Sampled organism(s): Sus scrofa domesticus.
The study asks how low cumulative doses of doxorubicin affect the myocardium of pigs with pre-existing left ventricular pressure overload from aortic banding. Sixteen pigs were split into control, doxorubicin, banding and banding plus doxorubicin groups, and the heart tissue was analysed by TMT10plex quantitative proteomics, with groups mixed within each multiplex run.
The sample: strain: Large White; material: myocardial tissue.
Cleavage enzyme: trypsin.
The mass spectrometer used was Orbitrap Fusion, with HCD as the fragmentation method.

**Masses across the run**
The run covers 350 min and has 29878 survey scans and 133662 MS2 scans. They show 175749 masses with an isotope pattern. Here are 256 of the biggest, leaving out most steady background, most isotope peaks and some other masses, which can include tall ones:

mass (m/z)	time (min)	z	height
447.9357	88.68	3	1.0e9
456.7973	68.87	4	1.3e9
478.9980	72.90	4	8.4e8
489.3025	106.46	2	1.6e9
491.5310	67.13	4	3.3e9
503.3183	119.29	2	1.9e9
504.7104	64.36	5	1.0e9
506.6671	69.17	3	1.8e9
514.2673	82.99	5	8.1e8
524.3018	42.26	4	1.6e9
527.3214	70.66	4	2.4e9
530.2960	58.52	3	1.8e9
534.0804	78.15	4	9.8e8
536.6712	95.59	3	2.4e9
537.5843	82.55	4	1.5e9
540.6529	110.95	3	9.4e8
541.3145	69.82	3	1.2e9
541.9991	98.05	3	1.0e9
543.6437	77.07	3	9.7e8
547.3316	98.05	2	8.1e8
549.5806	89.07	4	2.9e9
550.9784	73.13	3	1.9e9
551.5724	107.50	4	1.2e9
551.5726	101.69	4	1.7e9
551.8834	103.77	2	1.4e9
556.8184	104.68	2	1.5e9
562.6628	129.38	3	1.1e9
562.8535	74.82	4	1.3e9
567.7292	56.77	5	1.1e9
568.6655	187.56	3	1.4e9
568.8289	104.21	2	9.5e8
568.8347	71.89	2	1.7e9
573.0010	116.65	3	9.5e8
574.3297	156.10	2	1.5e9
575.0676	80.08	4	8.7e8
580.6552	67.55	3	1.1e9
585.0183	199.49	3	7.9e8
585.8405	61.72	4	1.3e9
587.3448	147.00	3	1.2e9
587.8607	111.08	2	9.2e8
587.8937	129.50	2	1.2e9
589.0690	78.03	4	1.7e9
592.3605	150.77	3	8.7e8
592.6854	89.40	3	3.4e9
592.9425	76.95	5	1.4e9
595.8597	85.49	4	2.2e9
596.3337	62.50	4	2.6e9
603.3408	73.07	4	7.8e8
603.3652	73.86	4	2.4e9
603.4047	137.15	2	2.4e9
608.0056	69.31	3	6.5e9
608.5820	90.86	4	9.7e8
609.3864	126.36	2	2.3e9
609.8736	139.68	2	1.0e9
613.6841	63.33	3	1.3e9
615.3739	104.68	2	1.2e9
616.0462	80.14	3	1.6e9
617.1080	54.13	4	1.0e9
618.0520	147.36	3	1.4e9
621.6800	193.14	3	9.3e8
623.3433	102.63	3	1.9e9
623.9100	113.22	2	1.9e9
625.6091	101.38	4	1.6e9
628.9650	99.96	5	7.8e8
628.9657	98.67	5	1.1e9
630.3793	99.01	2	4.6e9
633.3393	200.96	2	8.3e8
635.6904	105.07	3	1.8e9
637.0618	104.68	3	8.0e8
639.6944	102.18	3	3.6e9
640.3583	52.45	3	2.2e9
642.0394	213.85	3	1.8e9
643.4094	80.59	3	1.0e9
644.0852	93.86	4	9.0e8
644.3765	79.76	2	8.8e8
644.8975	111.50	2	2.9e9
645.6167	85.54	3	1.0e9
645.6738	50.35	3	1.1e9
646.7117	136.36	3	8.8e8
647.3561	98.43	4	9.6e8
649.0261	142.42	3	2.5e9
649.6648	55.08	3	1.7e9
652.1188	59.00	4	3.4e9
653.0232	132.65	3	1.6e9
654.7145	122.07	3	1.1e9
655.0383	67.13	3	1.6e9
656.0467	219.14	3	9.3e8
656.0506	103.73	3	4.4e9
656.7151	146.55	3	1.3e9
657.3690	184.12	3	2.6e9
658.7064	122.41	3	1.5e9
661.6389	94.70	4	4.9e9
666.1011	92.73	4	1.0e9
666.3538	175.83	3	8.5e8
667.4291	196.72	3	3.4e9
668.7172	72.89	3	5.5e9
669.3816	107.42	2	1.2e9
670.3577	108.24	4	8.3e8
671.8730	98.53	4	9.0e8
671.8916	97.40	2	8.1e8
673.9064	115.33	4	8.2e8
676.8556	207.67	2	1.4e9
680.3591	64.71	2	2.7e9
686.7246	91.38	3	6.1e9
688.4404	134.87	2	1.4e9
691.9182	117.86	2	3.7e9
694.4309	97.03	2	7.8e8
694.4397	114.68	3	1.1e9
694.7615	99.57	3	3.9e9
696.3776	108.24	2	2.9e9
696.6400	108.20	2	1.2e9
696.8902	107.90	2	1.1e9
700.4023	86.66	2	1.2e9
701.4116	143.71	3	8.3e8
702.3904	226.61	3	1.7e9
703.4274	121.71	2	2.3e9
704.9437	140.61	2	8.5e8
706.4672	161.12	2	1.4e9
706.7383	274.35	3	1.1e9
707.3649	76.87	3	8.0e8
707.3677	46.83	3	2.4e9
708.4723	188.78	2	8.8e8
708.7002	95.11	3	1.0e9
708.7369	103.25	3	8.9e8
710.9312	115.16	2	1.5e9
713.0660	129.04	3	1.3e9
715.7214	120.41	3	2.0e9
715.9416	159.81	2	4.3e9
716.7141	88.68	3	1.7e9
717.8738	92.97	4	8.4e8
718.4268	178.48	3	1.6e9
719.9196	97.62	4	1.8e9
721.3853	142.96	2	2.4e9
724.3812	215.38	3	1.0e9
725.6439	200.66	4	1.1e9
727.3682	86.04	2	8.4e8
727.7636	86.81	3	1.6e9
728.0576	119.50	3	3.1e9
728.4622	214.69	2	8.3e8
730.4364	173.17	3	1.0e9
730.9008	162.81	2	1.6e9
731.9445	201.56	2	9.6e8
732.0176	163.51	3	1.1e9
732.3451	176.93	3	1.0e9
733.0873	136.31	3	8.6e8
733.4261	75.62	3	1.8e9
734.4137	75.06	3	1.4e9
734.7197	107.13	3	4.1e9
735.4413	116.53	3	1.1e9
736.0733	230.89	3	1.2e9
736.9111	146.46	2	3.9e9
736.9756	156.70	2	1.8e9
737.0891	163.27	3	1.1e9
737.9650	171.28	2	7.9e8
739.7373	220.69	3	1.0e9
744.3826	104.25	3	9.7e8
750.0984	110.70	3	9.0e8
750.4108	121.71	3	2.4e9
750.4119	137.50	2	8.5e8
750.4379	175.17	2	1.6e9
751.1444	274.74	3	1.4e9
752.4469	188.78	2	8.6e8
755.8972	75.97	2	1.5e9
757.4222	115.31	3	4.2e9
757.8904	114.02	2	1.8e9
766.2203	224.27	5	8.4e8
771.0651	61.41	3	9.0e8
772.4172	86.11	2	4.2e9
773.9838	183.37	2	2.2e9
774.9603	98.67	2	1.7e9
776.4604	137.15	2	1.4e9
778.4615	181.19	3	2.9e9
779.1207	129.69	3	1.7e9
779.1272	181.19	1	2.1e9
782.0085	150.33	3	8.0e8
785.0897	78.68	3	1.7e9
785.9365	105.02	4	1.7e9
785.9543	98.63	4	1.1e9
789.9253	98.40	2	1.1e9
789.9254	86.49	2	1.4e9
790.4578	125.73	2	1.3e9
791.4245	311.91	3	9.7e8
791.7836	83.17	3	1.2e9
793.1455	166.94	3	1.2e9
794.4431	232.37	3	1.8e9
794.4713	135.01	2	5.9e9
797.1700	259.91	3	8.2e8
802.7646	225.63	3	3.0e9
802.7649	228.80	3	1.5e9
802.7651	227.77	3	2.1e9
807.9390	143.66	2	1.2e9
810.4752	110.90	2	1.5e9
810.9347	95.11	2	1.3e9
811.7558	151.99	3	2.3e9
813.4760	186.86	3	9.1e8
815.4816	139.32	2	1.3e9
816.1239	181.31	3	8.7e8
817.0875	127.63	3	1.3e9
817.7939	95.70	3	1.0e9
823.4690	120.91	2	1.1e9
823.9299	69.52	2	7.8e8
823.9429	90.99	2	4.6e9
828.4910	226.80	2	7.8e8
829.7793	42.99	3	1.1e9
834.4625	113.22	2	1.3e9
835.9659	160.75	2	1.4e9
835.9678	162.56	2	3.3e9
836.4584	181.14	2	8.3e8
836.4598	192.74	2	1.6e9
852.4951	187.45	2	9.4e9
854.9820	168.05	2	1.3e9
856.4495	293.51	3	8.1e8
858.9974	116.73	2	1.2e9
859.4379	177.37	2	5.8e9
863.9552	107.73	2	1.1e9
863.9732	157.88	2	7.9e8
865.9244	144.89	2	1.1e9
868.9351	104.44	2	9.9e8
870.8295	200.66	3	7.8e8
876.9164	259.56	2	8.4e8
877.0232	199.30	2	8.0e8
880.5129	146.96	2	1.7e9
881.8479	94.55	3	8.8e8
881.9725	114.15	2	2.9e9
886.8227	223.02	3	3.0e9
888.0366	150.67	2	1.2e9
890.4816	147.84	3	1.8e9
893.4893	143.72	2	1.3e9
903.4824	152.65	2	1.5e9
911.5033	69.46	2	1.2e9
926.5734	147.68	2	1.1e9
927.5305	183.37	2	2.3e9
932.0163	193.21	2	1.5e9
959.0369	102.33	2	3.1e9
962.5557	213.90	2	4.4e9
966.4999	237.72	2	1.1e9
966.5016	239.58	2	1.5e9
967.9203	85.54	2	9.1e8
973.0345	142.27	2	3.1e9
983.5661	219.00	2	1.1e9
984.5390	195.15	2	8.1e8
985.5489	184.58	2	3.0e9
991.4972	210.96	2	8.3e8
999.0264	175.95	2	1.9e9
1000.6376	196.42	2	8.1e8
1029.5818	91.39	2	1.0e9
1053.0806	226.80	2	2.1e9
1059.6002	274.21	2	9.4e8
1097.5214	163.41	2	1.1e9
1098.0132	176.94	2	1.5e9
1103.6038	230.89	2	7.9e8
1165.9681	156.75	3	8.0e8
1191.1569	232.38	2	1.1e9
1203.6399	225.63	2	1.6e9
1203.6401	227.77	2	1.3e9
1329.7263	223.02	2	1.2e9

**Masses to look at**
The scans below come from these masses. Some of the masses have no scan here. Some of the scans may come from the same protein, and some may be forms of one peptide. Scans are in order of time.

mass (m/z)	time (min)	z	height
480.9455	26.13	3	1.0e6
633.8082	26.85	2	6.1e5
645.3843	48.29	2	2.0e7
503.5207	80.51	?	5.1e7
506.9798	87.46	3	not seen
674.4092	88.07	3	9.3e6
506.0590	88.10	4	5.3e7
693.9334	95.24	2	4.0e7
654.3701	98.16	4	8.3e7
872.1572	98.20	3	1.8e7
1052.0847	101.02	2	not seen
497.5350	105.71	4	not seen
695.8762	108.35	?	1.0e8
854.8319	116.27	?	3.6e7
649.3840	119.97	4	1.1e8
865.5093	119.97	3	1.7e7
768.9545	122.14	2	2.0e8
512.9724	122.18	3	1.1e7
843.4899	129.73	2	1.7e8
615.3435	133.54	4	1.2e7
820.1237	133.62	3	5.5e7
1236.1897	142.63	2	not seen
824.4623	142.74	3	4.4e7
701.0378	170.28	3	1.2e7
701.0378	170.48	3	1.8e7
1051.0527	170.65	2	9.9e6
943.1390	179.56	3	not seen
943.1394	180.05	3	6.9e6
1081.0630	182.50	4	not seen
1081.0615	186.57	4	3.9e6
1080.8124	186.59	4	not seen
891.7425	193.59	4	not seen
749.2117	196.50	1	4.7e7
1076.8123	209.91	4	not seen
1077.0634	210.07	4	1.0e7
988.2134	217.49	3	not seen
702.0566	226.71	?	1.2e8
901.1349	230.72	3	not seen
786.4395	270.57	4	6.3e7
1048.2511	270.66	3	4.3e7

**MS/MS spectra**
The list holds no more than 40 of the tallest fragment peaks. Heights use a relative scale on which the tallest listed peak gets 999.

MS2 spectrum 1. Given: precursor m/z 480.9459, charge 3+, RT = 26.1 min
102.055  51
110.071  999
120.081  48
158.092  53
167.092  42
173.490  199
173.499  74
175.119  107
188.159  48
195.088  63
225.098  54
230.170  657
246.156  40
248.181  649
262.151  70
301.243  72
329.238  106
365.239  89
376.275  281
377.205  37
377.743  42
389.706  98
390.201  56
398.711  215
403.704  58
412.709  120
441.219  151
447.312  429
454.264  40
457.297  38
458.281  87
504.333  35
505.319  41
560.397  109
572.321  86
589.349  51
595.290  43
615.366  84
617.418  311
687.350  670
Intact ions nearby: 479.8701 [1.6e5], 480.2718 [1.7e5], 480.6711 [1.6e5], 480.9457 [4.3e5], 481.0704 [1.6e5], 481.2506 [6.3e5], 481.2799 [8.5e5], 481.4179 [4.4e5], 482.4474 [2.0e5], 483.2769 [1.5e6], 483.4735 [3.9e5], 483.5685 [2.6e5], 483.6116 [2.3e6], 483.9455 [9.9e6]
Ion assignments: imm. E 102.055 | imm. H 110.071 | int HG-CO 167.092 | int HG 195.088 | intact tag 230.170 | a1 301.243 | b1 329.238 | y1 376.275 | y5^2 377.743 | b5-H2O^2 403.704 | b5^2 412.709 | b6^2 441.219 | y2 447.312 | b2 458.281 | y3 560.397 | b3 572.321 | y4 617.418 | b4 687.350
Possible sequences: {"(+229.16)-VENDHGIAK(+229.16)": "confident"}
Source protein: Titin (A0A8D1CN76)

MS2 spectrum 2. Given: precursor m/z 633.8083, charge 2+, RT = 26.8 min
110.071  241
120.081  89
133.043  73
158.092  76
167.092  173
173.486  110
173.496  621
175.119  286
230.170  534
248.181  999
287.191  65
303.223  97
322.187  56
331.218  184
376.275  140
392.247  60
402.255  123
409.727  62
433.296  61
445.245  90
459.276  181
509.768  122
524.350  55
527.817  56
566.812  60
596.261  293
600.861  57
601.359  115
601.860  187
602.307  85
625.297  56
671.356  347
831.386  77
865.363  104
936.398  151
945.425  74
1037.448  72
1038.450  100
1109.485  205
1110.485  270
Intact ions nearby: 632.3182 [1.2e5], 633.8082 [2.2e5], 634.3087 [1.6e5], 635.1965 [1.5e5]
Ion assignments: imm. F 120.081 | imm. C(cam) 133.043 | y1-NH3 158.092 | y1 175.119 | intact tag 230.170 | a1 303.223 | y2 322.187 | b1 331.218 | b2 402.255 | b3 459.276 | y4 596.261 | prec-NH3^2 625.297 | b5 671.356 | b6 831.386 | y7 865.363 | y8 936.398 | b7 945.425
Possible sequences: {"(+229.16)-TAGPDC(+57.02)NFR": "confident"}
Source protein: Titin (A0A8D1CN76)

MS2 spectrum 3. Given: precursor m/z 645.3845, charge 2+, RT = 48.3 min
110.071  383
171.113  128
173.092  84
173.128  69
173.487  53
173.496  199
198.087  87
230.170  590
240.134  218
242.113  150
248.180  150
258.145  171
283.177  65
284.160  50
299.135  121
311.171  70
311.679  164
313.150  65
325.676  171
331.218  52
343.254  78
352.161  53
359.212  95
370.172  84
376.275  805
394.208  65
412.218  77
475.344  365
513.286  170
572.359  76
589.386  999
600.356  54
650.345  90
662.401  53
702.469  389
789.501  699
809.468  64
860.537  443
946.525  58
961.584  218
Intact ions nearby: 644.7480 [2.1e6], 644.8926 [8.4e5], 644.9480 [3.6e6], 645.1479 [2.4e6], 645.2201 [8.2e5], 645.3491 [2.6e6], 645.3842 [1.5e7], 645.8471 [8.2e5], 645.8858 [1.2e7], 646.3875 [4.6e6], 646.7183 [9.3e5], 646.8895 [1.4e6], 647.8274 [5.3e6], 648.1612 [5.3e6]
Ion assignments: b2 171.113 | int AT 173.092 | intact tag 230.170 | b3-H2O 240.134 | b3 258.145 | b4-H2O 311.171 | y1 376.275 | b5-H2O 412.218 | y2 475.344 | y3-NH3 572.359 | y3 589.386 | y4 702.469 | y5 789.501 | y6 860.537 | y7 961.584
Possible sequences: {"LGSATASINVK(+229.16)": "confident"}
Source protein: Titin (A0A8D1CN76)

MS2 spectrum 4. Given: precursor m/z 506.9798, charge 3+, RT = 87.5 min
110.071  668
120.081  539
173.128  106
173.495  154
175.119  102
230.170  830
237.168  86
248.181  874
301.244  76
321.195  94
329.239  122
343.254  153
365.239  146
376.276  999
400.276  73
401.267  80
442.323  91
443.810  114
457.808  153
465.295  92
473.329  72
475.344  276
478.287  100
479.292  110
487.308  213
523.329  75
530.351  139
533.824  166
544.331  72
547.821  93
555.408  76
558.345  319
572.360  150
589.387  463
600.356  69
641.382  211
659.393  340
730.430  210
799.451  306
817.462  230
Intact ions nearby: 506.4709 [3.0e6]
Relative to scan 3, this peptide measures about 229.16 Da heavier. Recurring here: that scan's y1, y2 and y3. Moved by the same mass: scan 3's b2 to 400.276, b3 to 487.308.
Ion assignments: intact tag 230.170 | b1 343.254 | y1 376.276 | b2 400.276 | y2 475.344 | b3 487.308 | a4 530.351 | b4 558.345 | y3-NH3 572.360 | y3 589.387 | b5-H2O 641.382 | b5 659.393 | b6 730.430 | b7-H2O 799.451 | b7 817.462
Possible sequences: {"(+229.16)-LGSATASINVK(+229.16)": "confident"}
Source protein: Titin (A0A8D1CN76)

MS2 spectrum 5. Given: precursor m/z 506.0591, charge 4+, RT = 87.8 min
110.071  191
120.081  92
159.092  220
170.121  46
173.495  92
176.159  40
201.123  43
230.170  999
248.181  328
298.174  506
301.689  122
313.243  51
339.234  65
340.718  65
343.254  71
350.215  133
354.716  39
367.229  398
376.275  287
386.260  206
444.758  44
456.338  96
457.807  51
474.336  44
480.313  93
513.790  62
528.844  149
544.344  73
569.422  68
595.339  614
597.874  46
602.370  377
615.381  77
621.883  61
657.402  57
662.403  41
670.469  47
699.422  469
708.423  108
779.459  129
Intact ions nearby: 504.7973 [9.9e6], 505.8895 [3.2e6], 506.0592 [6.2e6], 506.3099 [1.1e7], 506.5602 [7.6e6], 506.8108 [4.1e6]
Ion assignments: imm. H 110.071 | imm. W 159.092 | intact tag 230.170 | b3^2 298.174 | y3^2 301.689 | a1 339.234 | y4^2 350.215 | b4^2 354.716 | b1 367.229 | y1 376.275 | b2 480.313 | y5^2 528.844 | int WK(+229.16) 544.344 | b3 595.339 | y3 602.370 | int AWK(+229.16) 615.381 | y6^2 621.883 | y7^2 657.402 | y4 699.422 | b4 708.423 | b5 779.459
Possible sequences: {"(+229.16)-HIDIAWK(+229.16)PPEK(+229.16)": "confident"}
Source protein: Titin (A0A8D1CN76)

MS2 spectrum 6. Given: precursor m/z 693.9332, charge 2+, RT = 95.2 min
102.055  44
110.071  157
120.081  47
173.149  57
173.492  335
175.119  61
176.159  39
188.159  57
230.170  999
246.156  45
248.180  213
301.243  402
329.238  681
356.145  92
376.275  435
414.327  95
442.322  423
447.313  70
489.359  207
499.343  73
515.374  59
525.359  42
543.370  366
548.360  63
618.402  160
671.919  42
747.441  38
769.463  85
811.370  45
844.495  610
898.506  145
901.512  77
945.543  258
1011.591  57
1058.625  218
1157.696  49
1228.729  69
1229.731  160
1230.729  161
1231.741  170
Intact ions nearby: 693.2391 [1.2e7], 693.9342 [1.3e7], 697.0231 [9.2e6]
Ion assignments: imm. E 102.055 | intact tag 230.170 | a1 301.243 | b1 329.238 | int PEE 356.145 | y1 376.275 | a2 414.327 | b2 442.322 | y2 489.359 | a3 515.374 | b3-H2O 525.359 | b3 543.370 | y3 618.402 | y4 747.441 | b5 769.463 | y5 844.495 | b6 898.506 | y6 945.543 | b7 1011.591 | y7 1058.625
Possible sequences: {"(+229.16)-VITPEEIK(+229.16)": "confident"}
Source protein: Titin (A0A8D1CN76)

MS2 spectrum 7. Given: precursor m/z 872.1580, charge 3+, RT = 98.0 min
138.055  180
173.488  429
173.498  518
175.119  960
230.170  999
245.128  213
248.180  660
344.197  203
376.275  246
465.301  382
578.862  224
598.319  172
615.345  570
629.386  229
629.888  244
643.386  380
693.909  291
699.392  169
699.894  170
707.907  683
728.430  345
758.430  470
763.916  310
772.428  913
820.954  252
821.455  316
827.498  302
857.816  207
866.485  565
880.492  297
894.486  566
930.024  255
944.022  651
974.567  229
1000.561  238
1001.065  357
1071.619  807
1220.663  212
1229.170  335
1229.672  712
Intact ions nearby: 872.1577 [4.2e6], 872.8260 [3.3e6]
Ion assignments: y1 175.119 | intact tag 230.170 | int PF 245.128 | int PFV 344.197 | b4^2 465.301 | b6^2 578.862 | y5-NH3 598.319 | y5 615.345 | b7^2 643.386 | b8-NH3^2 699.392 | b8-NH3^2 iso1 699.894 | b8^2 707.907 | y6 728.430 | b9-NH3^2 763.916 | b9^2 772.428 | b10^2 820.954 | b10^2 iso1 821.455 | y7 827.498 | prec-NH3^3 866.485 | b11^2 894.486 | b12^2 944.022 | y8 974.567 | b13^2 1000.561 | b13^2 iso1 1001.065 | y9 1071.619
Possible sequences: {"(+229.16)-RK(+229.16)GEVQEEEPFVLPLTER": "confident"}
Source protein: Titin (A0A8D1CN76)

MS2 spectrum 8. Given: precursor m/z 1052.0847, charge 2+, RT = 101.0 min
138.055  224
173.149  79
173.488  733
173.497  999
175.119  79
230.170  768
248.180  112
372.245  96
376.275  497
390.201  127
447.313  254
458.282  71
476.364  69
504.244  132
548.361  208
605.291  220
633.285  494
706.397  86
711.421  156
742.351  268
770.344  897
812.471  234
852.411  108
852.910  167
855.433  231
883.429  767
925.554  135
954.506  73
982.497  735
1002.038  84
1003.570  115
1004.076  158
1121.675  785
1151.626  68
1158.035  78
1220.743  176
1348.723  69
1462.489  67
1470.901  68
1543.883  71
Ion assignments: intact tag 230.170 | y1 376.275 | b1 390.201 | y2 447.313 | b2 504.244 | y3 548.361 | a3 605.291 | b3 633.285 | y4 711.421 | a4 742.351 | b4 770.344 | y5 812.471 | a5 855.433 | b5 883.429 | y6 925.554 | a6 954.506 | b6 982.497 | y8 1121.675 | y9 1220.743
Possible sequences: {"(+229.16)-C(+57.02)NEHLVPVLTYTAK(+229.16)": "confident"}
Source protein: Titin (A0A8D1CN76)

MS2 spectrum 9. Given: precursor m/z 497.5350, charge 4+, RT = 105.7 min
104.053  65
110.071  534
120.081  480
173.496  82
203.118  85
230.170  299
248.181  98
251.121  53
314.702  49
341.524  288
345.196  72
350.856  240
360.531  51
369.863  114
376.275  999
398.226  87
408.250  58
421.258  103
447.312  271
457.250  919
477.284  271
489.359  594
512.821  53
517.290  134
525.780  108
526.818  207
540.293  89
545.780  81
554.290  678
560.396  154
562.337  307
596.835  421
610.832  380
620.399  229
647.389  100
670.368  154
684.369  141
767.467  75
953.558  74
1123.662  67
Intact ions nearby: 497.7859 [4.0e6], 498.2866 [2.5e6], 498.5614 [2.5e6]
Ion assignments: imm. M 104.053 | imm. H 110.071 | imm. F 120.081 | intact tag 230.170 | b1 345.196 | b7^3 350.856 | b8^3 369.863 | y1 376.275 | b6^2 457.250 | y2 489.359 | b7^2 525.780 | b8-NH3^2 545.780 | b8^2 554.290 | b9^2 610.832 | y3 620.399 | b10^2 684.369 | y4 767.467
Possible sequences: {"(+229.16)-DSLRPDHGLFMIK(+229.16)": "confident"}
Source protein: Titin (A0A8D1CN76)

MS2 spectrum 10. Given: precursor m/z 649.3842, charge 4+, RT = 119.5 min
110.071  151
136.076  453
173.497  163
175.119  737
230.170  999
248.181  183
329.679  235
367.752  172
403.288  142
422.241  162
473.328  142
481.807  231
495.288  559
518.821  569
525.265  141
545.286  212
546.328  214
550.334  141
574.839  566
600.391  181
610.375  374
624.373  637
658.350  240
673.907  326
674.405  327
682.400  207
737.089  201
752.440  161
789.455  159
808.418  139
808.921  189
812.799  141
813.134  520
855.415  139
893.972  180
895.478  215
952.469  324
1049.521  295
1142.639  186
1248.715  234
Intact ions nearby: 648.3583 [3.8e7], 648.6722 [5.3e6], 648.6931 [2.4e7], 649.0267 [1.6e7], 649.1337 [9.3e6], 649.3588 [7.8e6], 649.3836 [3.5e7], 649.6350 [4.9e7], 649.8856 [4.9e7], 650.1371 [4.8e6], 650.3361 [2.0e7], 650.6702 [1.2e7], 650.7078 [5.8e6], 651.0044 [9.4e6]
Ion assignments: imm. Y 136.076 | y1 175.119 | intact tag 230.170 | b2^2 367.752 | b4^2 481.807 | y6^2 518.821 | b5^2 546.328 | y4 550.334 | b6^2 574.839 | b7^2 624.373 | b8^2 673.907 | b8^2 iso1 674.405 | b12^3 682.400 | y11^2 752.440 | y8 1248.715
Possible sequences: {"(+229.16)-FK(+229.16)VEEGVVPDK(+229.16)EYVLR": "confident"}
Source protein: Titin (A0A8D1CN76)
Probable second peptide in the scan: (+229.16)-AGHYIEPPYFPLC(+57.02)R, charge 3, m/z 650.34; its peaks: b3 495.288 | y4 545.286 | b4 658.350 | y6 855.415 | y7 952.469 | y8 1049.521

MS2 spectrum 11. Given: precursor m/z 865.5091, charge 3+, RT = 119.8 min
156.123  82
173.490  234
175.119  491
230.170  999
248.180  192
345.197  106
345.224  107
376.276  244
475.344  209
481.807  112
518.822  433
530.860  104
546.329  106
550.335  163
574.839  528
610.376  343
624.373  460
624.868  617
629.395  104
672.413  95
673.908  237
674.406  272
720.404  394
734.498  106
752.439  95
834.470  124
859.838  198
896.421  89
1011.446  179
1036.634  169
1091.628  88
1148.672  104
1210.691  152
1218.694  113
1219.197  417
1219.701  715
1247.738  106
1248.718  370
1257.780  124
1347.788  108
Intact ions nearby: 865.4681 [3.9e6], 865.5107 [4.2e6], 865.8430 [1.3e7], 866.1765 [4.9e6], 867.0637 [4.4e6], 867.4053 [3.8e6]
The same neutral mass as scan 10, at another charge and at about the same time. The peaks in common include scan 10's b6^2, b7^2, b8^2, y1, y4, y6^2, y8 and y11^2.
Ion assignments: y1 175.119 | intact tag 230.170 | b4^2 481.807 | y6^2 518.822 | b5^2 546.329 | y4 550.335 | b6^2 574.839 | b7^2 624.373 | b8^2 673.908 | b8^2 iso1 674.406 | b2 734.498 | y11^2 752.439 | prec-NH3^3 859.838 | y6 1036.634 | b6 1148.672 | b7 1247.738 | y8 1248.718 | y9 1347.788
Possible sequences: {"(+229.16)-FK(+229.16)VEEGVVPDK(+229.16)EYVLR": "confident"}
Source protein: Titin (A0A8D1CN76)
Probable second peptide in the scan: (+229.16)-DTGTYEDFVEGLR, charge 2, m/z 865.92; its peaks: y3 345.224 | y6 720.404 | b6 896.421 | b7 1011.446

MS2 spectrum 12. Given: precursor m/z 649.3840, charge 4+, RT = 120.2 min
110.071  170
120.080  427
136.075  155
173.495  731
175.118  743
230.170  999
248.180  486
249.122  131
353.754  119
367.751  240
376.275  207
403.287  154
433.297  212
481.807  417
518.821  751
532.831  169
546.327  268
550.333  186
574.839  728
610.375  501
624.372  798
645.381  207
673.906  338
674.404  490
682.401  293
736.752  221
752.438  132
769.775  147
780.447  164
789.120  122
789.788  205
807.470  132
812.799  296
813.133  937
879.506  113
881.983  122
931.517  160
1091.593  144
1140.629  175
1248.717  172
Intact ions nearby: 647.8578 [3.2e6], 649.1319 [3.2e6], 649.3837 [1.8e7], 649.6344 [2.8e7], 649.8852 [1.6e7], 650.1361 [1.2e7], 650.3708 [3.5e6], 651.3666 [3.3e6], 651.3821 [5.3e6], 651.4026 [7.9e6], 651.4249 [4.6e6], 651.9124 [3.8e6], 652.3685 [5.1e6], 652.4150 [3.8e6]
Same precursor as scan 10. Recurring here: that scan's b7^2, b8^2, b12^3, y1, y4, y6^2, y8 and y11^2.
Ion assignments: imm. F 120.080 | imm. Y 136.075 | y1 175.118 | intact tag 230.170 | b2^2 367.751 | b4^2 481.807 | y6^2 518.821 | b5^2 546.327 | y4 550.333 | b6^2 574.839 | b7^2 624.372 | b8^2 673.906 | b8^2 iso1 674.404 | b12^3 682.401 | b13^3 736.752 | y11^2 752.438 | b14^3 769.775 | b15^3 807.470 | y8 1248.717
Possible sequences: {"(+229.16)-FK(+229.16)VEEGVVPDK(+229.16)EYVLR": "confident"}
Source protein: Titin (A0A8D1CN76)

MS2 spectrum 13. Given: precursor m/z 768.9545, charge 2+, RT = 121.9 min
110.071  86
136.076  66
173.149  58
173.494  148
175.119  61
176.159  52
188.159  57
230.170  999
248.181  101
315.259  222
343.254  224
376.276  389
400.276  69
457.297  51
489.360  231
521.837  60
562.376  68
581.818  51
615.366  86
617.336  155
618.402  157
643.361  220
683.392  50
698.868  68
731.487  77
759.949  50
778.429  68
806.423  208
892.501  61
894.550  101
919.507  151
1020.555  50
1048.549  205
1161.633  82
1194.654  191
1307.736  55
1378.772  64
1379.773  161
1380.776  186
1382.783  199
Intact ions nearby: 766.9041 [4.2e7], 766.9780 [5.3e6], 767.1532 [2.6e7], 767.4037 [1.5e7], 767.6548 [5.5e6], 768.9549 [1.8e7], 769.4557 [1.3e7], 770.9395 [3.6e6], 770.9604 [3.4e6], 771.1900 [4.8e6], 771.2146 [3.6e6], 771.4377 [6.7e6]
Ion assignments: imm. Y 136.076 | intact tag 230.170 | a1 315.259 | b1 343.254 | y1 376.276 | b2 400.276 | b3 457.297 | y2 489.360 | a5 615.366 | y3 618.402 | b5 643.361 | y4 731.487 | prec-H2O^2 759.949 | a6 778.429 | b6 806.423 | y5 894.550 | b7 919.507 | a8 1020.555 | b8 1048.549 | b9 1161.633 | y9 1194.654
Possible sequences: {"(+229.16)-IGGGEYIELK(+229.16)": "confident"}
Source protein: Titin (A0A8D1CN76)

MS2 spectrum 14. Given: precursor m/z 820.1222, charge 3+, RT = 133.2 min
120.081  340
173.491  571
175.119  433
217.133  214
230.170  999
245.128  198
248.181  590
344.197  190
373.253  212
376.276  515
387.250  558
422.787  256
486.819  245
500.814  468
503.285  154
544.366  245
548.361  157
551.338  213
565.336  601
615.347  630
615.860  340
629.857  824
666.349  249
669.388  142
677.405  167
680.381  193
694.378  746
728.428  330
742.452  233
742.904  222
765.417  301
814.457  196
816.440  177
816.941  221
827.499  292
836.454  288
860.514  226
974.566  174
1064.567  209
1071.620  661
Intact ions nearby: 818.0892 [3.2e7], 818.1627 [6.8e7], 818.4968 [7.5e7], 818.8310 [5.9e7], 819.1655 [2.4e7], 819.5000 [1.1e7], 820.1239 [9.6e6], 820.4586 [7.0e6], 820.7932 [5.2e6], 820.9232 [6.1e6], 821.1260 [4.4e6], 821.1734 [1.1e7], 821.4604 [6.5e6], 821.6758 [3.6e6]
Against scan 7, the neutral mass is about 156.11 Da lighter. The peaks in common include scan 7's y1, y5, y6, y7, y8 and y9. Moved by the same mass, divided by the ion's charge: that scan's b4^2 to 387.250 (b3^2 here), b6^2 to 500.814 (b5^2 here), b7^2 to 565.336 (b6^2 here), b8^2 to 629.857 (b7^2 here), b9^2 to 694.378 (b8^2 here).
Ion assignments: imm. F 120.081 | y1 175.119 | int PF-CO 217.133 | intact tag 230.170 | int PF 245.128 | int PFV 344.197 | b3^2 387.250 | b5^2 500.814 | b6^2 565.336 | y5 615.347 | b7^2 629.857 | b8^2 694.378 | y6 728.428 | b9^2 742.904 | prec-NH3^3 814.457 | b10^2 816.440 | b10^2 iso1 816.941 | y7 827.499 | y8 974.566 | y9 1071.620
Possible sequences: {"(+229.16)-K(+229.16)GEVQEEEPFVLPLTER": "confident"}
Source protein: Titin (A0A8D1CN76)

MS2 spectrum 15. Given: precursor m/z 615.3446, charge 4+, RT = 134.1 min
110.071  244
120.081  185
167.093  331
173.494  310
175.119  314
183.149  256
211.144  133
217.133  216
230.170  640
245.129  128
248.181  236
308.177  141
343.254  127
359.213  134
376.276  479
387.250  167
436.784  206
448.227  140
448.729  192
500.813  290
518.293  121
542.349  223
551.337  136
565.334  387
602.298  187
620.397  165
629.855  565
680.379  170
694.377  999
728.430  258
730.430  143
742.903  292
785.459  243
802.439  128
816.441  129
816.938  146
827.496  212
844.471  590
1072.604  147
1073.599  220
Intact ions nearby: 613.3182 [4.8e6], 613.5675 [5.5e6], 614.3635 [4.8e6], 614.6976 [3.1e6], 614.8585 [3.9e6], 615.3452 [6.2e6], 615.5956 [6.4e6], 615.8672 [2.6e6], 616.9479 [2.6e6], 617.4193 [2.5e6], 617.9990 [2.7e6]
Same neutral mass as scan 14, in a different charge state. The peaks in common include scan 14's b6^2, b7^2, b8^2, b9^2, b10^2, y1, y6 and y7.
Ion assignments: imm. F 120.081 | y1 175.119 | int LP-CO 183.149 | int LP 211.144 | int PF-CO 217.133 | intact tag 230.170 | int PF 245.129 | y5^2 308.177 | b3^2 387.250 | b4^2 436.784 | b5^2 500.813 | y4 518.293 | b6^2 565.334 | b7^2 629.855 | b8^2 694.377 | y6 728.430 | b9^2 742.903 | b10^2 816.441 | b10^2 iso1 816.938 | y7 827.496
Possible sequences: {"(+229.16)-K(+229.16)GEVQEEEPFVLPLTER": "confident"}
Source protein: Titin (A0A8D1CN76)

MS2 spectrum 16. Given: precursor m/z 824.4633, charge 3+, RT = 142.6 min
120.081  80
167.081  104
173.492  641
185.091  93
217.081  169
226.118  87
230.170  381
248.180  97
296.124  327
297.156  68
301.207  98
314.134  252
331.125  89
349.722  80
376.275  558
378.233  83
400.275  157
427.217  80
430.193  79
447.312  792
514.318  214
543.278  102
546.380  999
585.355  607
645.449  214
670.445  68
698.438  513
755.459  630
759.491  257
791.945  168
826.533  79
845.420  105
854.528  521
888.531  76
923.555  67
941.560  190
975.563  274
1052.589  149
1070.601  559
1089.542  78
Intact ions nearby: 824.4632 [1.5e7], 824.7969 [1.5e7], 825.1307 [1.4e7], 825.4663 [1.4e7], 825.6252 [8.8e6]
Ion assignments: int PS-H2O 167.081 | int PS 185.091 | int SE 217.081 | intact tag 230.170 | int SEP-H2O 296.124 | b1 301.207 | int SEP 314.134 | int SEN 331.125 | y1 376.275 | b2 400.275 | int PSEI 427.217 | int SENV 430.193 | y2 447.312 | b3 514.318 | y3 546.380 | b4 585.355 | y4 645.449 | a5 670.445 | b5 698.438 | b6 755.459 | y5 759.491 | a7 826.533 | b7 854.528 | y6 888.531 | b8-H2O 923.555 | b8 941.560 | y7 975.563 | b9-H2O 1052.589 | b9 1070.601
Possible sequences: {"(+229.16)-AVNAIGVSEPSEISENVVAK(+229.16)": "confident"}
Source protein: Titin (A0A8D1CN76)

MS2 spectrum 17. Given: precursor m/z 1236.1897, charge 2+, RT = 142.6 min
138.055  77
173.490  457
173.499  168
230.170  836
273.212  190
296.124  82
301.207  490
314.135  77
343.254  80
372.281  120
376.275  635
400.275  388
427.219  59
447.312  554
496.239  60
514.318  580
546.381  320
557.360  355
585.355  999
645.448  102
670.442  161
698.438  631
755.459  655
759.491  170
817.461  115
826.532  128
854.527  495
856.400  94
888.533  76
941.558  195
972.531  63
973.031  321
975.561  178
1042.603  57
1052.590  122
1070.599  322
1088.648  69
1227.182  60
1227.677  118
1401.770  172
Same neutral mass as scan 16, in a different charge state and at about the same time. The peaks in common include that scan's b9, y1, y2, y3, y4, y5, y6 and y7.
Ion assignments: intact tag 230.170 | a1 273.212 | int SEP-H2O 296.124 | b1 301.207 | int SEP 314.135 | a2 372.281 | y1 376.275 | b2 400.275 | int PSEI 427.219 | y2 447.312 | b3 514.318 | y3 546.381 | a4 557.360 | b4 585.355 | y4 645.448 | a5 670.442 | b5 698.438 | b6 755.459 | y5 759.491 | a7 826.532 | b7 854.527 | y6 888.533 | b8 941.558 | y7 975.561 | a9 1042.603 | b9-H2O 1052.590 | b9 1070.599 | y8 1088.648 | prec-H2O^2 1227.182 | prec-NH3^2 1227.677 | y11 1401.770
Possible sequences: {"(+229.16)-AVNAIGVSEPSEISENVVAK(+229.16)": "confident"}
Source protein: Titin (A0A8D1CN76)

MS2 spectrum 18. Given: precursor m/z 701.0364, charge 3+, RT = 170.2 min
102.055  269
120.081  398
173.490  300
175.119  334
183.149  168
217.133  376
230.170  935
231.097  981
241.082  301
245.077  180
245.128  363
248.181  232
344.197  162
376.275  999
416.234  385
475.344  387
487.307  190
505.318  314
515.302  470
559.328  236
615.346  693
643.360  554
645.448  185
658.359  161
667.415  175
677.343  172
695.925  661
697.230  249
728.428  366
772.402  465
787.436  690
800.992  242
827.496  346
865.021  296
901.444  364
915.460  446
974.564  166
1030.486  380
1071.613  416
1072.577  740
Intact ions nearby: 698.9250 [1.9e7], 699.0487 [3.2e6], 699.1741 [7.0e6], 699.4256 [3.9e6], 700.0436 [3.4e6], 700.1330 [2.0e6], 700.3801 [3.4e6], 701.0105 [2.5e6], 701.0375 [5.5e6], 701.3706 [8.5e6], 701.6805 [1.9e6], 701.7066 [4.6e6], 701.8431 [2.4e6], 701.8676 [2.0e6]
Against scan 14, this peptide measures about 357.26 Da lighter. The peaks in common include scan 14's y1, y5, y6, y7, y8 and y9.
Ion assignments: imm. E 102.055 | imm. F 120.081 | y1 175.119 | intact tag 230.170 | int PFV 344.197 | b2 416.234 | a3 487.307 | b3 515.302 | y5 615.346 | b4 643.360 | int PFVLPL 667.415 | y6 728.428 | b5 772.402 | y7 827.496 | b6 901.444 | y8 974.564 | b7 1030.486 | y9 1071.613
Possible sequences: {"(+229.16)-GEVQEEEPFVLPLTER": "confident"}
Source protein: Titin (A0A8D1CN76)

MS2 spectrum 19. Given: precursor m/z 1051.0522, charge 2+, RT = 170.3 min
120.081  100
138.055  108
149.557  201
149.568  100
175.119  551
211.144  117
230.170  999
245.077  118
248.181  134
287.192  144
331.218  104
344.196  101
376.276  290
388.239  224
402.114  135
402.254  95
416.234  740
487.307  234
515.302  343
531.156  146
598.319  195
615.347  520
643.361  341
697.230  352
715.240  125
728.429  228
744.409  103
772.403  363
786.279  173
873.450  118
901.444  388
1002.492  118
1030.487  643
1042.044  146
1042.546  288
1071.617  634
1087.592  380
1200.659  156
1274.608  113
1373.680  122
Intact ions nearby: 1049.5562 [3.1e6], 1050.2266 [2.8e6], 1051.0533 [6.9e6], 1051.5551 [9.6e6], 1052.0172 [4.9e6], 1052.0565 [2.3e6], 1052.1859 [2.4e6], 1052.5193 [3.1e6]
Same neutral mass as scan 18, at another charge and at about the same time. The peaks in common include that scan's b4, b5, b6, b7, y1, y5, y6 and y9.
Ion assignments: imm. F 120.081 | y1 175.119 | int LP 211.144 | intact tag 230.170 | b1 287.192 | int PFV 344.196 | a2 388.239 | b2 416.234 | a3 487.307 | b3 515.302 | y5-NH3 598.319 | y5 615.347 | b4 643.361 | y6 728.429 | a5 744.409 | b5 772.403 | a6 873.450 | b6 901.444 | a7 1002.492 | b7 1030.487 | prec-H2O^2 1042.044 | prec-NH3^2 1042.546 | y9 1071.617 | y10 1200.659 | b9 1274.608 | b10 1373.680
Possible sequences: {"(+229.16)-GEVQEEEPFVLPLTER": "confident"}
Source protein: Titin (A0A8D1CN76)

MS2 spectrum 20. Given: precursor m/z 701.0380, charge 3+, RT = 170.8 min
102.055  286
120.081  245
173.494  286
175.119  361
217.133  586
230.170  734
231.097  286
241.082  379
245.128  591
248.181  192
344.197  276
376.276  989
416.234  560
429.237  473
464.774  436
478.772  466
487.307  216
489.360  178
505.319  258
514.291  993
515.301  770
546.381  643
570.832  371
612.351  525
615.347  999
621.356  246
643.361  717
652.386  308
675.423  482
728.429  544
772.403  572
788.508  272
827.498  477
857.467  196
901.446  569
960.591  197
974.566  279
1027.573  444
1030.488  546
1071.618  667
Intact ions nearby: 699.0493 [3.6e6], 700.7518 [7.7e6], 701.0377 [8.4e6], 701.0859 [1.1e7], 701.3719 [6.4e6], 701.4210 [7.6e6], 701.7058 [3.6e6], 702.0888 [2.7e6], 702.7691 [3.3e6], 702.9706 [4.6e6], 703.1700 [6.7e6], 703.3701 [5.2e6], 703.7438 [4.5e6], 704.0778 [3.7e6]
Same neutral mass as scan 19, in a different charge state. The peaks in common include scan 19's b4, b5, b6, b7, y1, y5, y6 and y9.
Ion assignments: imm. E 102.055 | imm. F 120.081 | y1 175.119 | int PF-CO 217.133 | intact tag 230.170 | int TE 231.097 | int PF 245.128 | int PFV 344.197 | b2 416.234 | a3 487.307 | b3 515.301 | y5 615.347 | b4 643.361 | y6 728.429 | b5 772.403 | y7 827.498 | b6 901.446 | y8 974.566 | b7 1030.488 | y9 1071.618
Possible sequences: {"(+229.16)-GEVQEEEPFVLPLTER": "confident"}
Source protein: Titin (A0A8D1CN76)
Probable second peptide in the scan: (+229.16)-REVENVAITALEGLK(+229.16), charge 3, m/z 700.75; its peaks: y1 376.276 | y2 489.360 | y3 546.381 | y4 675.423 | y5 788.508 | b5 857.467 | y7 960.591 | b7 1027.573

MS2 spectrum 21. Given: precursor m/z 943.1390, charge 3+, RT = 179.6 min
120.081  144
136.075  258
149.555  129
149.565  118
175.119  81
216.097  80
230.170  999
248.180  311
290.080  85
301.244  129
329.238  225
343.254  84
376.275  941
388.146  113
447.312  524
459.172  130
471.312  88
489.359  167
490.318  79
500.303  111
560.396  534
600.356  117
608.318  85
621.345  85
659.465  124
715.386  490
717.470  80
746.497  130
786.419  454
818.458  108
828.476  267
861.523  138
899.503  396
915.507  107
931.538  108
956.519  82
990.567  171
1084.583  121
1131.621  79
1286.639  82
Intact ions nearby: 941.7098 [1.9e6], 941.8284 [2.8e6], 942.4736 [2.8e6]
Ion assignments: imm. Y 136.075 | int QS 216.097 | intact tag 230.170 | int C(+57.02)E 290.080 | a1 301.244 | b1 329.238 | y1 376.275 | int GQSD 388.146 | y2 447.312 | b3 471.312 | y3 560.396 | b4 600.356 | y4 659.465 | b5 715.386 | y5 746.497 | b6 786.419 | y6 861.523 | b7 899.503 | b8 956.519 | y7 990.567 | b9 1084.583 | b11 1286.639
Possible sequences: {"(+229.16)-VAAEN(+0.98)AIGQSDYC(+57.02)EVEDSVLAK(+229.16)": "confident"}
Source protein: Titin (A0A8D1CN76)

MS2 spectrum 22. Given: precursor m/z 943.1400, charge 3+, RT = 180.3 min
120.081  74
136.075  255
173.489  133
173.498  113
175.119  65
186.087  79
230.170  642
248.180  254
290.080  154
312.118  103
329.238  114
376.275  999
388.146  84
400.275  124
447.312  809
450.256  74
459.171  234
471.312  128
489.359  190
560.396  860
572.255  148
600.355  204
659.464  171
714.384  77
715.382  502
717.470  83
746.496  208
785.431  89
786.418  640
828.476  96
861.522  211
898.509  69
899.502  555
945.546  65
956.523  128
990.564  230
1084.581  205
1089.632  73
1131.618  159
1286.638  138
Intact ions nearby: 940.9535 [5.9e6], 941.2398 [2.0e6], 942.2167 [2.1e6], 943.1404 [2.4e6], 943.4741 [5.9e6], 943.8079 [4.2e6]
Same precursor as scan 21. Shared peaks include scan 21's b11, y1, y2, y3, y4, y5, y6 and y7.
Ion assignments: imm. Y 136.075 | int GQ 186.087 | intact tag 230.170 | int C(+57.02)E 290.080 | b1 329.238 | y1 376.275 | int GQSD 388.146 | b2 400.275 | y2 447.312 | b3 471.312 | y3 560.396 | b4 600.355 | y4 659.464 | b5 715.382 | y5 746.496 | b6 786.418 | y6 861.522 | b7 899.502 | b8 956.523 | y7 990.564 | b9 1084.581 | y8 1089.632 | b11 1286.638
Possible sequences: {"(+229.16)-VAAEN(+0.98)AIGQSDYC(+57.02)EVEDSVLAK(+229.16)": "confident"}
Source protein: Titin (A0A8D1CN76)

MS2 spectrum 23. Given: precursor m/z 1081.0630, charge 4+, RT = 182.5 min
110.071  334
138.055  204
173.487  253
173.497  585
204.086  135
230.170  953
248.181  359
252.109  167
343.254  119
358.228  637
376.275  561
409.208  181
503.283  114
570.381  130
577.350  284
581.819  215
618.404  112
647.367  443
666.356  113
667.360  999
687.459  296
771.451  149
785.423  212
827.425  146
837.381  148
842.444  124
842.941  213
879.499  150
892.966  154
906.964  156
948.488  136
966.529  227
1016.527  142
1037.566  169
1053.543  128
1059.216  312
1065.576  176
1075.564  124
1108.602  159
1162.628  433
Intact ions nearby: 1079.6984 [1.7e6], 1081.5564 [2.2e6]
Ion assignments: imm. H 110.071 | intact tag 230.170 | int HN 252.109 | b1 358.228 | y1 376.275 | int DPPV 409.208 | y4 577.350 | y9^2 581.819 | b4 667.360 | b13^2 827.425 | b24^3 1053.543 | y8 1065.576 | b8 1075.564 | y9 1162.628
Possible sequences: {"(+229.16)-QPPDPPVDVEVHNPTAEAM(+15.99)TIMWK(+229.16)PPLYDGGSK(+229.16) via the M+1 peak": "tentative", "(+229.16)-QPPDPPVDVEVHNPTAEAMTIM(+15.99)WK(+229.16)PPLYDGGSK(+229.16) via the M+1 peak": "tentative", "(+229.16)-QPPDPPVDVEVHNP(+15.99)TAEAMTIMWK(+229.16)PPLYDGGSK(+229.16) via the M+1 peak": "doubtful"}
These differ only in where the modification sits.
Source protein: Titin (A0A8D1CN76)

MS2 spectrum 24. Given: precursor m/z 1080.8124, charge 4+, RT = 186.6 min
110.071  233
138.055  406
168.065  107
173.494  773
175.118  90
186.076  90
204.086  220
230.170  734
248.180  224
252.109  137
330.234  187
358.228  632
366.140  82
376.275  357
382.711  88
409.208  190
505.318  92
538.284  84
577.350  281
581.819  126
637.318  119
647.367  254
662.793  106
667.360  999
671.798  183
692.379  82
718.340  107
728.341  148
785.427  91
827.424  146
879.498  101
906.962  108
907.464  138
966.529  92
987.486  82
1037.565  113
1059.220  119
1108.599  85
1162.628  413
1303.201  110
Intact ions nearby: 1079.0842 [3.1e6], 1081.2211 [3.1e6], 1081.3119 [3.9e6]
Ion assignments: imm. H 110.071 | intact tag 230.170 | int HN 252.109 | a1 330.234 | b1 358.228 | y1 376.275 | int DPPV 409.208 | y4 577.350 | y9^2 581.819 | int PPVDVE 637.318 | b4 667.360 | y5 692.379 | b13^2 827.424 | y9 1162.628
Possible sequences: {"(+229.16)-QPPDPPVDVEVHNPTAEAM(+15.99)TIMWK(+229.16)PPLYDGGSK(+229.16)": "doubtful", "(+229.16)-QPPDPPVDVEVHNPTAEAMTIM(+15.99)WK(+229.16)PPLYDGGSK(+229.16)": "doubtful"}
These differ only in where the modification sits.
Source protein: Titin (A0A8D1CN76), if the peptide is right

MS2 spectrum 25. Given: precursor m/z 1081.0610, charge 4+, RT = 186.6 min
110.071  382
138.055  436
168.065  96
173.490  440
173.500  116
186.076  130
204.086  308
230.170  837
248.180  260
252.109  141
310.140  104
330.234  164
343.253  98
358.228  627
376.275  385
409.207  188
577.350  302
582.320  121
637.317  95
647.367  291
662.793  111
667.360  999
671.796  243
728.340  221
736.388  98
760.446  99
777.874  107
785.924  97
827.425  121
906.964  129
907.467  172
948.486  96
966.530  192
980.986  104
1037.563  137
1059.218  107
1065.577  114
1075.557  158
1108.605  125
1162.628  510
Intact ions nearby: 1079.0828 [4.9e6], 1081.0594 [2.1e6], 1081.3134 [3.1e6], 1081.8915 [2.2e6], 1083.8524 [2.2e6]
Ion assignments: imm. H 110.071 | intact tag 230.170 | int HN 252.109 | int PPD 310.140 | a1 330.234 | b1 358.228 | y1 376.275 | int DPPV 409.207 | y4 577.350 | int PPVDVE 637.317 | b4 667.360 | y10^2 760.446 | b13^2 827.425 | y8 1065.577 | b8 1075.557 | y9 1162.628
Possible sequences: {"(+229.16)-QPPDPPVDVEVHNPTAEAM(+15.99)TIMWK(+229.16)PPLYDGGSK(+229.16) via the M+1 peak": "tentative", "(+229.16)-QPPDPPVDVEVHNPTAEAMTIM(+15.99)WK(+229.16)PPLYDGGSK(+229.16) via the M+1 peak": "doubtful", "(+229.16)-QPPDPPVDVEVHNP(+15.99)TAEAMTIMWK(+229.16)PPLYDGGSK(+229.16) via the M+1 peak": "doubtful"}
These differ only in where the modification sits.
Source protein: Titin (A0A8D1CN76)

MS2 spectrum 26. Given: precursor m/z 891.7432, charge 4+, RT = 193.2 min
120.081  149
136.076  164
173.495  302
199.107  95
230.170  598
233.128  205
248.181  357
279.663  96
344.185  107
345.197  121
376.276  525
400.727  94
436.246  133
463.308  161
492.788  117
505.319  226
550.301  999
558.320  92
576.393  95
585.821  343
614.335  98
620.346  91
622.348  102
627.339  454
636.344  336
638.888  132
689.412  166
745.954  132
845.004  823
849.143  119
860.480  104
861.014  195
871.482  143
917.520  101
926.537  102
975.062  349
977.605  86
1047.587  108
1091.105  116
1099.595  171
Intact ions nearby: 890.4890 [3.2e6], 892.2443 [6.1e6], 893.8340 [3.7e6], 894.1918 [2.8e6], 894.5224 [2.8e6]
Ion assignments: imm. Y 136.076 | int PT 199.107 | intact tag 230.170 | b3^2 279.663 | b4^2 344.185 | y1 376.276 | b5^2 400.727 | b6^2 436.246 | b7^2 492.788 | y2 505.319 | b8^2 550.301 | b3 558.320 | b9^2 585.821 | y3 620.346 | b10-H2O^2 627.339 | b10^2 636.344 | y6^2 638.888 | y7^2 689.412 | y8^2 745.954 | y10^2 845.004 | b6 871.482 | y11^2 926.537 | y12^2 975.062 | y4 977.605 | b8 1099.595
Possible sequences: {"(+229.16)-RGDEIALDATISGSPYPTITWLK(+229.16)DEK(+229.16)": "confident"}
Source protein: Titin (A0A8D1CN76)

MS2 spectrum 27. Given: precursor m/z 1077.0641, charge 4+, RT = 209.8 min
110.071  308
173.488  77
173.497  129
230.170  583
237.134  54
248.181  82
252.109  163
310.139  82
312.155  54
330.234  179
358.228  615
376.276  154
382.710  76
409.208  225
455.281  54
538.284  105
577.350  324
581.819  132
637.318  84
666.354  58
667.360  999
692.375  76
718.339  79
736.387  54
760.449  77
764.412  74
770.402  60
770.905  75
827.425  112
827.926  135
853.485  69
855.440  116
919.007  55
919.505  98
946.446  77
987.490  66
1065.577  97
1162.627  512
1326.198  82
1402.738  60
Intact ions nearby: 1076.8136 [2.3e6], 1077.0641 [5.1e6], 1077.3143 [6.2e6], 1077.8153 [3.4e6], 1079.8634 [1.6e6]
Ion assignments: imm. H 110.071 | intact tag 230.170 | int VH 237.134 | int HN 252.109 | int PPD 310.139 | int PVD 312.155 | a1 330.234 | b1 358.228 | y1 376.276 | int DPPV 409.208 | b2 455.281 | y4 577.350 | y9^2 581.819 | int PPVDVE 637.318 | b4 667.360 | y5 692.375 | y10^2 760.449 | b5 764.412 | b12^2 770.402 | b12^2 iso1 770.905 | b13^2 827.425 | b13^2 iso1 827.926 | y11^2 853.485 | y6 855.440 | y12^2 919.007 | y12^2 iso1 919.505 | y8 1065.577 | y9 1162.627 | y20^2 1326.198 | b11 1402.738
Possible sequences: {"(+229.16)-QPPDPPVDVEVHNPTAEAMTIMWK(+229.16)PPLYDGGSK(+229.16) via the M+1 peak": "confident"}
Source protein: Titin (A0A8D1CN76)

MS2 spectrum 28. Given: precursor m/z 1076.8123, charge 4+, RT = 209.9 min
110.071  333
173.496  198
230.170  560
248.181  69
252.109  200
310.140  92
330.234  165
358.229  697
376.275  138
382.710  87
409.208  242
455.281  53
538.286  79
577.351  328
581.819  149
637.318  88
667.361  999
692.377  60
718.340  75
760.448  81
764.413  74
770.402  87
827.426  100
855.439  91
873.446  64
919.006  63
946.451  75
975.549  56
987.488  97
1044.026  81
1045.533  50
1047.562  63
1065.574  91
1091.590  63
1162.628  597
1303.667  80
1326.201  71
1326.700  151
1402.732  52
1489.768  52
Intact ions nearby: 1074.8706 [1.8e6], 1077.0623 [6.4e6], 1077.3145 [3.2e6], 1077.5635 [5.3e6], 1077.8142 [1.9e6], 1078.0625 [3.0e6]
Ion assignments: imm. H 110.071 | intact tag 230.170 | int HN 252.109 | int PPD 310.140 | a1 330.234 | b1 358.229 | y1 376.275 | int DPPV 409.208 | b2 455.281 | y4 577.351 | y9^2 581.819 | int PPVDVE 637.318 | b4 667.361 | y5 692.377 | y10^2 760.448 | b5 764.413 | b12^2 770.402 | b13^2 827.426 | y6 855.439 | y12^2 919.006 | y13^2 975.549 | y8-H2O 1047.562 | y8 1065.574 | y15^2 1091.590 | y9 1162.628 | b10 1303.667 | y20^2 1326.201 | y20^2 iso1 1326.700 | b11 1402.732
Possible sequences: {"(+229.16)-QPPDPPVDVEVHNPTAEAMTIMWK(+229.16)PPLYDGGSK(+229.16)": "confident"}
Source protein: Titin (A0A8D1CN76)

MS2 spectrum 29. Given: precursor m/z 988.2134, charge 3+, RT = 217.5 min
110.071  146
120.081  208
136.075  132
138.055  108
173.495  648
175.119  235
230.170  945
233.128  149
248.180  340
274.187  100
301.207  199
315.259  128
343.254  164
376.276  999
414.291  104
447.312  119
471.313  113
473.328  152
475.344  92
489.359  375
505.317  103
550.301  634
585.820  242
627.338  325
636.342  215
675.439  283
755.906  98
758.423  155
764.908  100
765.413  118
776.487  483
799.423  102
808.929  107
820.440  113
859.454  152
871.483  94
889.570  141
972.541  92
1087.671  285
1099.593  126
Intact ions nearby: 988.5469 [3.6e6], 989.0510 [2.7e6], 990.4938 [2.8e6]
Compared with scan 26, this peptide measures about 601.33 Da lighter. The peaks in common include that scan's b6, b8, b8^2, b9^2, b10^2 and y1.
Ion assignments: imm. Y 136.075 | intact tag 230.170 | y1 376.276 | y2 489.359 | b8^2 550.301 | b9^2 585.820 | b10-H2O^2 627.338 | b10^2 636.342 | y3 675.439 | b13-H2O^2 755.906 | b13^2 764.908 | b13^2 iso1 765.413 | y4 776.487 | b14-H2O^2 799.423 | b6 871.483 | y5 889.570 | y7 1087.671 | b8 1099.593
Possible sequences: {"(+229.16)-RGDEIALDATISGSPYPTITWLK(+229.16)": "confident"}
Source protein: Titin (A0A8D1CN76)

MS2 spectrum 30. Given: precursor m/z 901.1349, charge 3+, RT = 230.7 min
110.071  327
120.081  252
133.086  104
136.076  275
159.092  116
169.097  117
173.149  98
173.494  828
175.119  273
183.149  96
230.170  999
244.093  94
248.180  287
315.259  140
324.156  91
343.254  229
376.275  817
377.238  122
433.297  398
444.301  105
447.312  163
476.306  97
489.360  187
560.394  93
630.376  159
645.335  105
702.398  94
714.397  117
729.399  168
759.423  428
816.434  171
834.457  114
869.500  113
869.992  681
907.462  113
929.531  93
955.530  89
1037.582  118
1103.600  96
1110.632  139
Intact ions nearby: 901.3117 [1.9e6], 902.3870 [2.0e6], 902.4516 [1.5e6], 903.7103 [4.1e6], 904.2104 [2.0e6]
Ion assignments: imm. H 110.071 | imm. Y 136.076 | imm. W 159.092 | y1 175.119 | intact tag 230.170 | a1 315.259 | int EPP 324.156 | b1 343.254 | b2 444.301 | b3 630.376 | b4 759.423 | y6 816.434
Possible sequences: {"(+229.16)-LTWEPPEYDGGSPILHYVLER via the M+1 peak": "fairly confident"}
Source protein: Titin (A0A8D1CN76)

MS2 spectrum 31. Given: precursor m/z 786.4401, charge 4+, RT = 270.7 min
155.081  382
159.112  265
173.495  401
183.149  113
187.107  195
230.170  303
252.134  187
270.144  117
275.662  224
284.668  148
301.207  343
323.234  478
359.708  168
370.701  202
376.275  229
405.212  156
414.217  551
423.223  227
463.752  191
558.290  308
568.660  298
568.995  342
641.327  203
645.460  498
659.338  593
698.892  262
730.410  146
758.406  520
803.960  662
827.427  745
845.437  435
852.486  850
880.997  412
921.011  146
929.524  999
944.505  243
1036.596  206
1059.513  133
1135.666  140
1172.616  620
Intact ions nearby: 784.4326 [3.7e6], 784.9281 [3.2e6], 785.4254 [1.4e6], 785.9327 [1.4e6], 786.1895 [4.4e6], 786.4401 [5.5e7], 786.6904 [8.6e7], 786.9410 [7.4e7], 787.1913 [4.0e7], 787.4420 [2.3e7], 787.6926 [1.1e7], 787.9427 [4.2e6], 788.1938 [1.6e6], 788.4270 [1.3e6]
Ion assignments: int PG 155.081 | int VS-CO 159.112 | int VS 187.107 | intact tag 230.170 | int PGP 252.134 | b1 301.207 | y3^2 323.234 | y1 376.275 | b3 558.290 | y12^3 568.660 | y12^3 iso1 568.995 | b4-H2O 641.327 | y3 645.460 | b4 659.338 | y9^2 698.892 | a5 730.410 | b5 758.406 | y11^2 803.960 | b6-H2O 827.427 | b6 845.437 | y12^2 852.486 | y13^2 880.997 | y14-NH3^2 921.011 | y14^2 929.524 | b7 944.505 | y6 1036.596 | y7 1135.666 | b9 1172.616
Possible sequences: {"(+229.16)-APC(+57.02)TVSVLDIPGPPINFVFEDIRK(+229.16)": "confident"}
Source protein: Titin (A0A8D1CN76)

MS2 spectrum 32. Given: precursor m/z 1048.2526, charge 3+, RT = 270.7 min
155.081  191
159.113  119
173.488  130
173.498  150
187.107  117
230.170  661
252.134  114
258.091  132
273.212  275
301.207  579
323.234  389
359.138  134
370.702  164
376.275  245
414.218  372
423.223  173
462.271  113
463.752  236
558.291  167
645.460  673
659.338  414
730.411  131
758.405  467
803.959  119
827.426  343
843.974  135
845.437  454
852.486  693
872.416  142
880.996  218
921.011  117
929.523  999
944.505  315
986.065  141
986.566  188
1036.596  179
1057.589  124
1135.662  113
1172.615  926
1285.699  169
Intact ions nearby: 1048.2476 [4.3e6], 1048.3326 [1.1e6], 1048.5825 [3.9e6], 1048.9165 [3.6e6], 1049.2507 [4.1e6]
Same neutral mass as scan 31, at another charge and at about the same time. Recurring here: that scan's y3, y3^2, y6, y7, y11^2, y12^2, y13^2 and y14^2.
Ion assignments: int PG 155.081 | int VS-CO 159.113 | int VS 187.107 | intact tag 230.170 | int PGP 252.134 | int PC(+57.02) 258.091 | a1 273.212 | b1 301.207 | y3^2 323.234 | int PC(+57.02)T 359.138 | y1 376.275 | int PGPPI 462.271 | b3 558.291 | y3 645.460 | b4 659.338 | a5 730.411 | b5 758.405 | y11^2 803.959 | b6-H2O 827.426 | y12-NH3^2 843.974 | b6 845.437 | y12^2 852.486 | y13^2 880.996 | y14-NH3^2 921.011 | y14^2 929.523 | b7 944.505 | y15^2 986.065 | y15^2 iso1 986.566 | y6 1036.596 | b8 1057.589 | y7 1135.662 | b9 1172.615 | b10 1285.699
Possible sequences: {"(+229.16)-APC(+57.02)TVSVLDIPGPPINFVFEDIRK(+229.16)": "confident"}
Source protein: Titin (A0A8D1CN76)

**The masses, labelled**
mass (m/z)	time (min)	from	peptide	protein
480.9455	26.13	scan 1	(+229.16)-VENDHGIAK(+229.16)	Titin (A0A8D1CN76)
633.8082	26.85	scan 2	(+229.16)-TAGPDC(+57.02)NFR	Titin (A0A8D1CN76)
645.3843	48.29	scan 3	LGSATASINVK(+229.16)	Titin (A0A8D1CN76)
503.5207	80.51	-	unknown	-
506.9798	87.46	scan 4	(+229.16)-LGSATASINVK(+229.16)	Titin (A0A8D1CN76)
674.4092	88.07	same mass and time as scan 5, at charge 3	(+229.16)-HIDIAWK(+229.16)PPEK(+229.16)	Titin (A0A8D1CN76)
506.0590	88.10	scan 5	(+229.16)-HIDIAWK(+229.16)PPEK(+229.16)	Titin (A0A8D1CN76)
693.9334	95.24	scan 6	(+229.16)-VITPEEIK(+229.16)	Titin (A0A8D1CN76)
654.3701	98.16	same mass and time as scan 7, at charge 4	(+229.16)-RK(+229.16)GEVQEEEPFVLPLTER	Titin (A0A8D1CN76)
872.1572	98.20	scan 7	(+229.16)-RK(+229.16)GEVQEEEPFVLPLTER	Titin (A0A8D1CN76)
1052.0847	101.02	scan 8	(+229.16)-C(+57.02)NEHLVPVLTYTAK(+229.16)	Titin (A0A8D1CN76)
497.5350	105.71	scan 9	(+229.16)-DSLRPDHGLFMIK(+229.16)	Titin (A0A8D1CN76)
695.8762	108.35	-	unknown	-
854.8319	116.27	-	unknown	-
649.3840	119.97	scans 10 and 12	(+229.16)-FK(+229.16)VEEGVVPDK(+229.16)EYVLR	Titin (A0A8D1CN76)
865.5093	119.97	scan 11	(+229.16)-FK(+229.16)VEEGVVPDK(+229.16)EYVLR	Titin (A0A8D1CN76)
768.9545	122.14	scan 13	(+229.16)-IGGGEYIELK(+229.16)	Titin (A0A8D1CN76)
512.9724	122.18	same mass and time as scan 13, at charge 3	(+229.16)-IGGGEYIELK(+229.16)	Titin (A0A8D1CN76)
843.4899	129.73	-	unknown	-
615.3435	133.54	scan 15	(+229.16)-K(+229.16)GEVQEEEPFVLPLTER	Titin (A0A8D1CN76)
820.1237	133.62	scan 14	(+229.16)-K(+229.16)GEVQEEEPFVLPLTER	Titin (A0A8D1CN76)
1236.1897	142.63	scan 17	(+229.16)-AVNAIGVSEPSEISENVVAK(+229.16)	Titin (A0A8D1CN76)
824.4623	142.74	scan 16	(+229.16)-AVNAIGVSEPSEISENVVAK(+229.16)	Titin (A0A8D1CN76)
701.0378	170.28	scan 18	(+229.16)-GEVQEEEPFVLPLTER	Titin (A0A8D1CN76)
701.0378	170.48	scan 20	(+229.16)-GEVQEEEPFVLPLTER	Titin (A0A8D1CN76)
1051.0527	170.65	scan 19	(+229.16)-GEVQEEEPFVLPLTER	Titin (A0A8D1CN76)
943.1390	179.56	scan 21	(+229.16)-VAAEN(+0.98)AIGQSDYC(+57.02)EVEDSVLAK(+229.16)	Titin (A0A8D1CN76)
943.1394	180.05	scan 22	(+229.16)-VAAEN(+0.98)AIGQSDYC(+57.02)EVEDSVLAK(+229.16)	Titin (A0A8D1CN76)
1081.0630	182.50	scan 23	(+229.16)-QPPDPPVDVEVHNPTAEAM(+15.99)TIMWK(+229.16)PPLYDGGSK(+229.16) via the M+1 peak (site uncertain)	Titin (A0A8D1CN76)
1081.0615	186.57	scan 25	(+229.16)-QPPDPPVDVEVHNPTAEAM(+15.99)TIMWK(+229.16)PPLYDGGSK(+229.16) via the M+1 peak (site uncertain)	Titin (A0A8D1CN76)
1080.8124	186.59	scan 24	(+229.16)-QPPDPPVDVEVHNPTAEAM(+15.99)TIMWK(+229.16)PPLYDGGSK(+229.16) (only a guess)	Titin (A0A8D1CN76), if the peptide is right
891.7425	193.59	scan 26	(+229.16)-RGDEIALDATISGSPYPTITWLK(+229.16)DEK(+229.16)	Titin (A0A8D1CN76)
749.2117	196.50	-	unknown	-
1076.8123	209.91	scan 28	(+229.16)-QPPDPPVDVEVHNPTAEAMTIMWK(+229.16)PPLYDGGSK(+229.16)	Titin (A0A8D1CN76)
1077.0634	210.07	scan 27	(+229.16)-QPPDPPVDVEVHNPTAEAMTIMWK(+229.16)PPLYDGGSK(+229.16) via the M+1 peak	Titin (A0A8D1CN76)
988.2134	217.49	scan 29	(+229.16)-RGDEIALDATISGSPYPTITWLK(+229.16)	Titin (A0A8D1CN76)
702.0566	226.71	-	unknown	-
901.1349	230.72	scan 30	(+229.16)-LTWEPPEYDGGSPILHYVLER via the M+1 peak	Titin (A0A8D1CN76)
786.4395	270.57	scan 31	(+229.16)-APC(+57.02)TVSVLDIPGPPINFVFEDIRK(+229.16)	Titin (A0A8D1CN76)
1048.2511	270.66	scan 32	(+229.16)-APC(+57.02)TVSVLDIPGPPINFVFEDIRK(+229.16)	Titin (A0A8D1CN76)

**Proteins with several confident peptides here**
- Scans 1, 2, 3, 4, 5, 6, 7, 8, 9, 10, 11, 12, 13, 14, 15, 16, 17, 18, 19, 20, 21, 22, 23, 25, 26, 27, 28, 29, 30, 31 and 32: 19 peptides of Titin (A0A8D1CN76). These scans cover residues 7754-7775, 7833-7841, 7897-7907, 7941-7956, 7959-7978, 8062-8072, 8095-8115, 8156-8165, 8175-8207, 8226-8239, 8290-8323, 8333-8350 and 8367-8412 of its 27023 residues. Scan 24 may belong here too.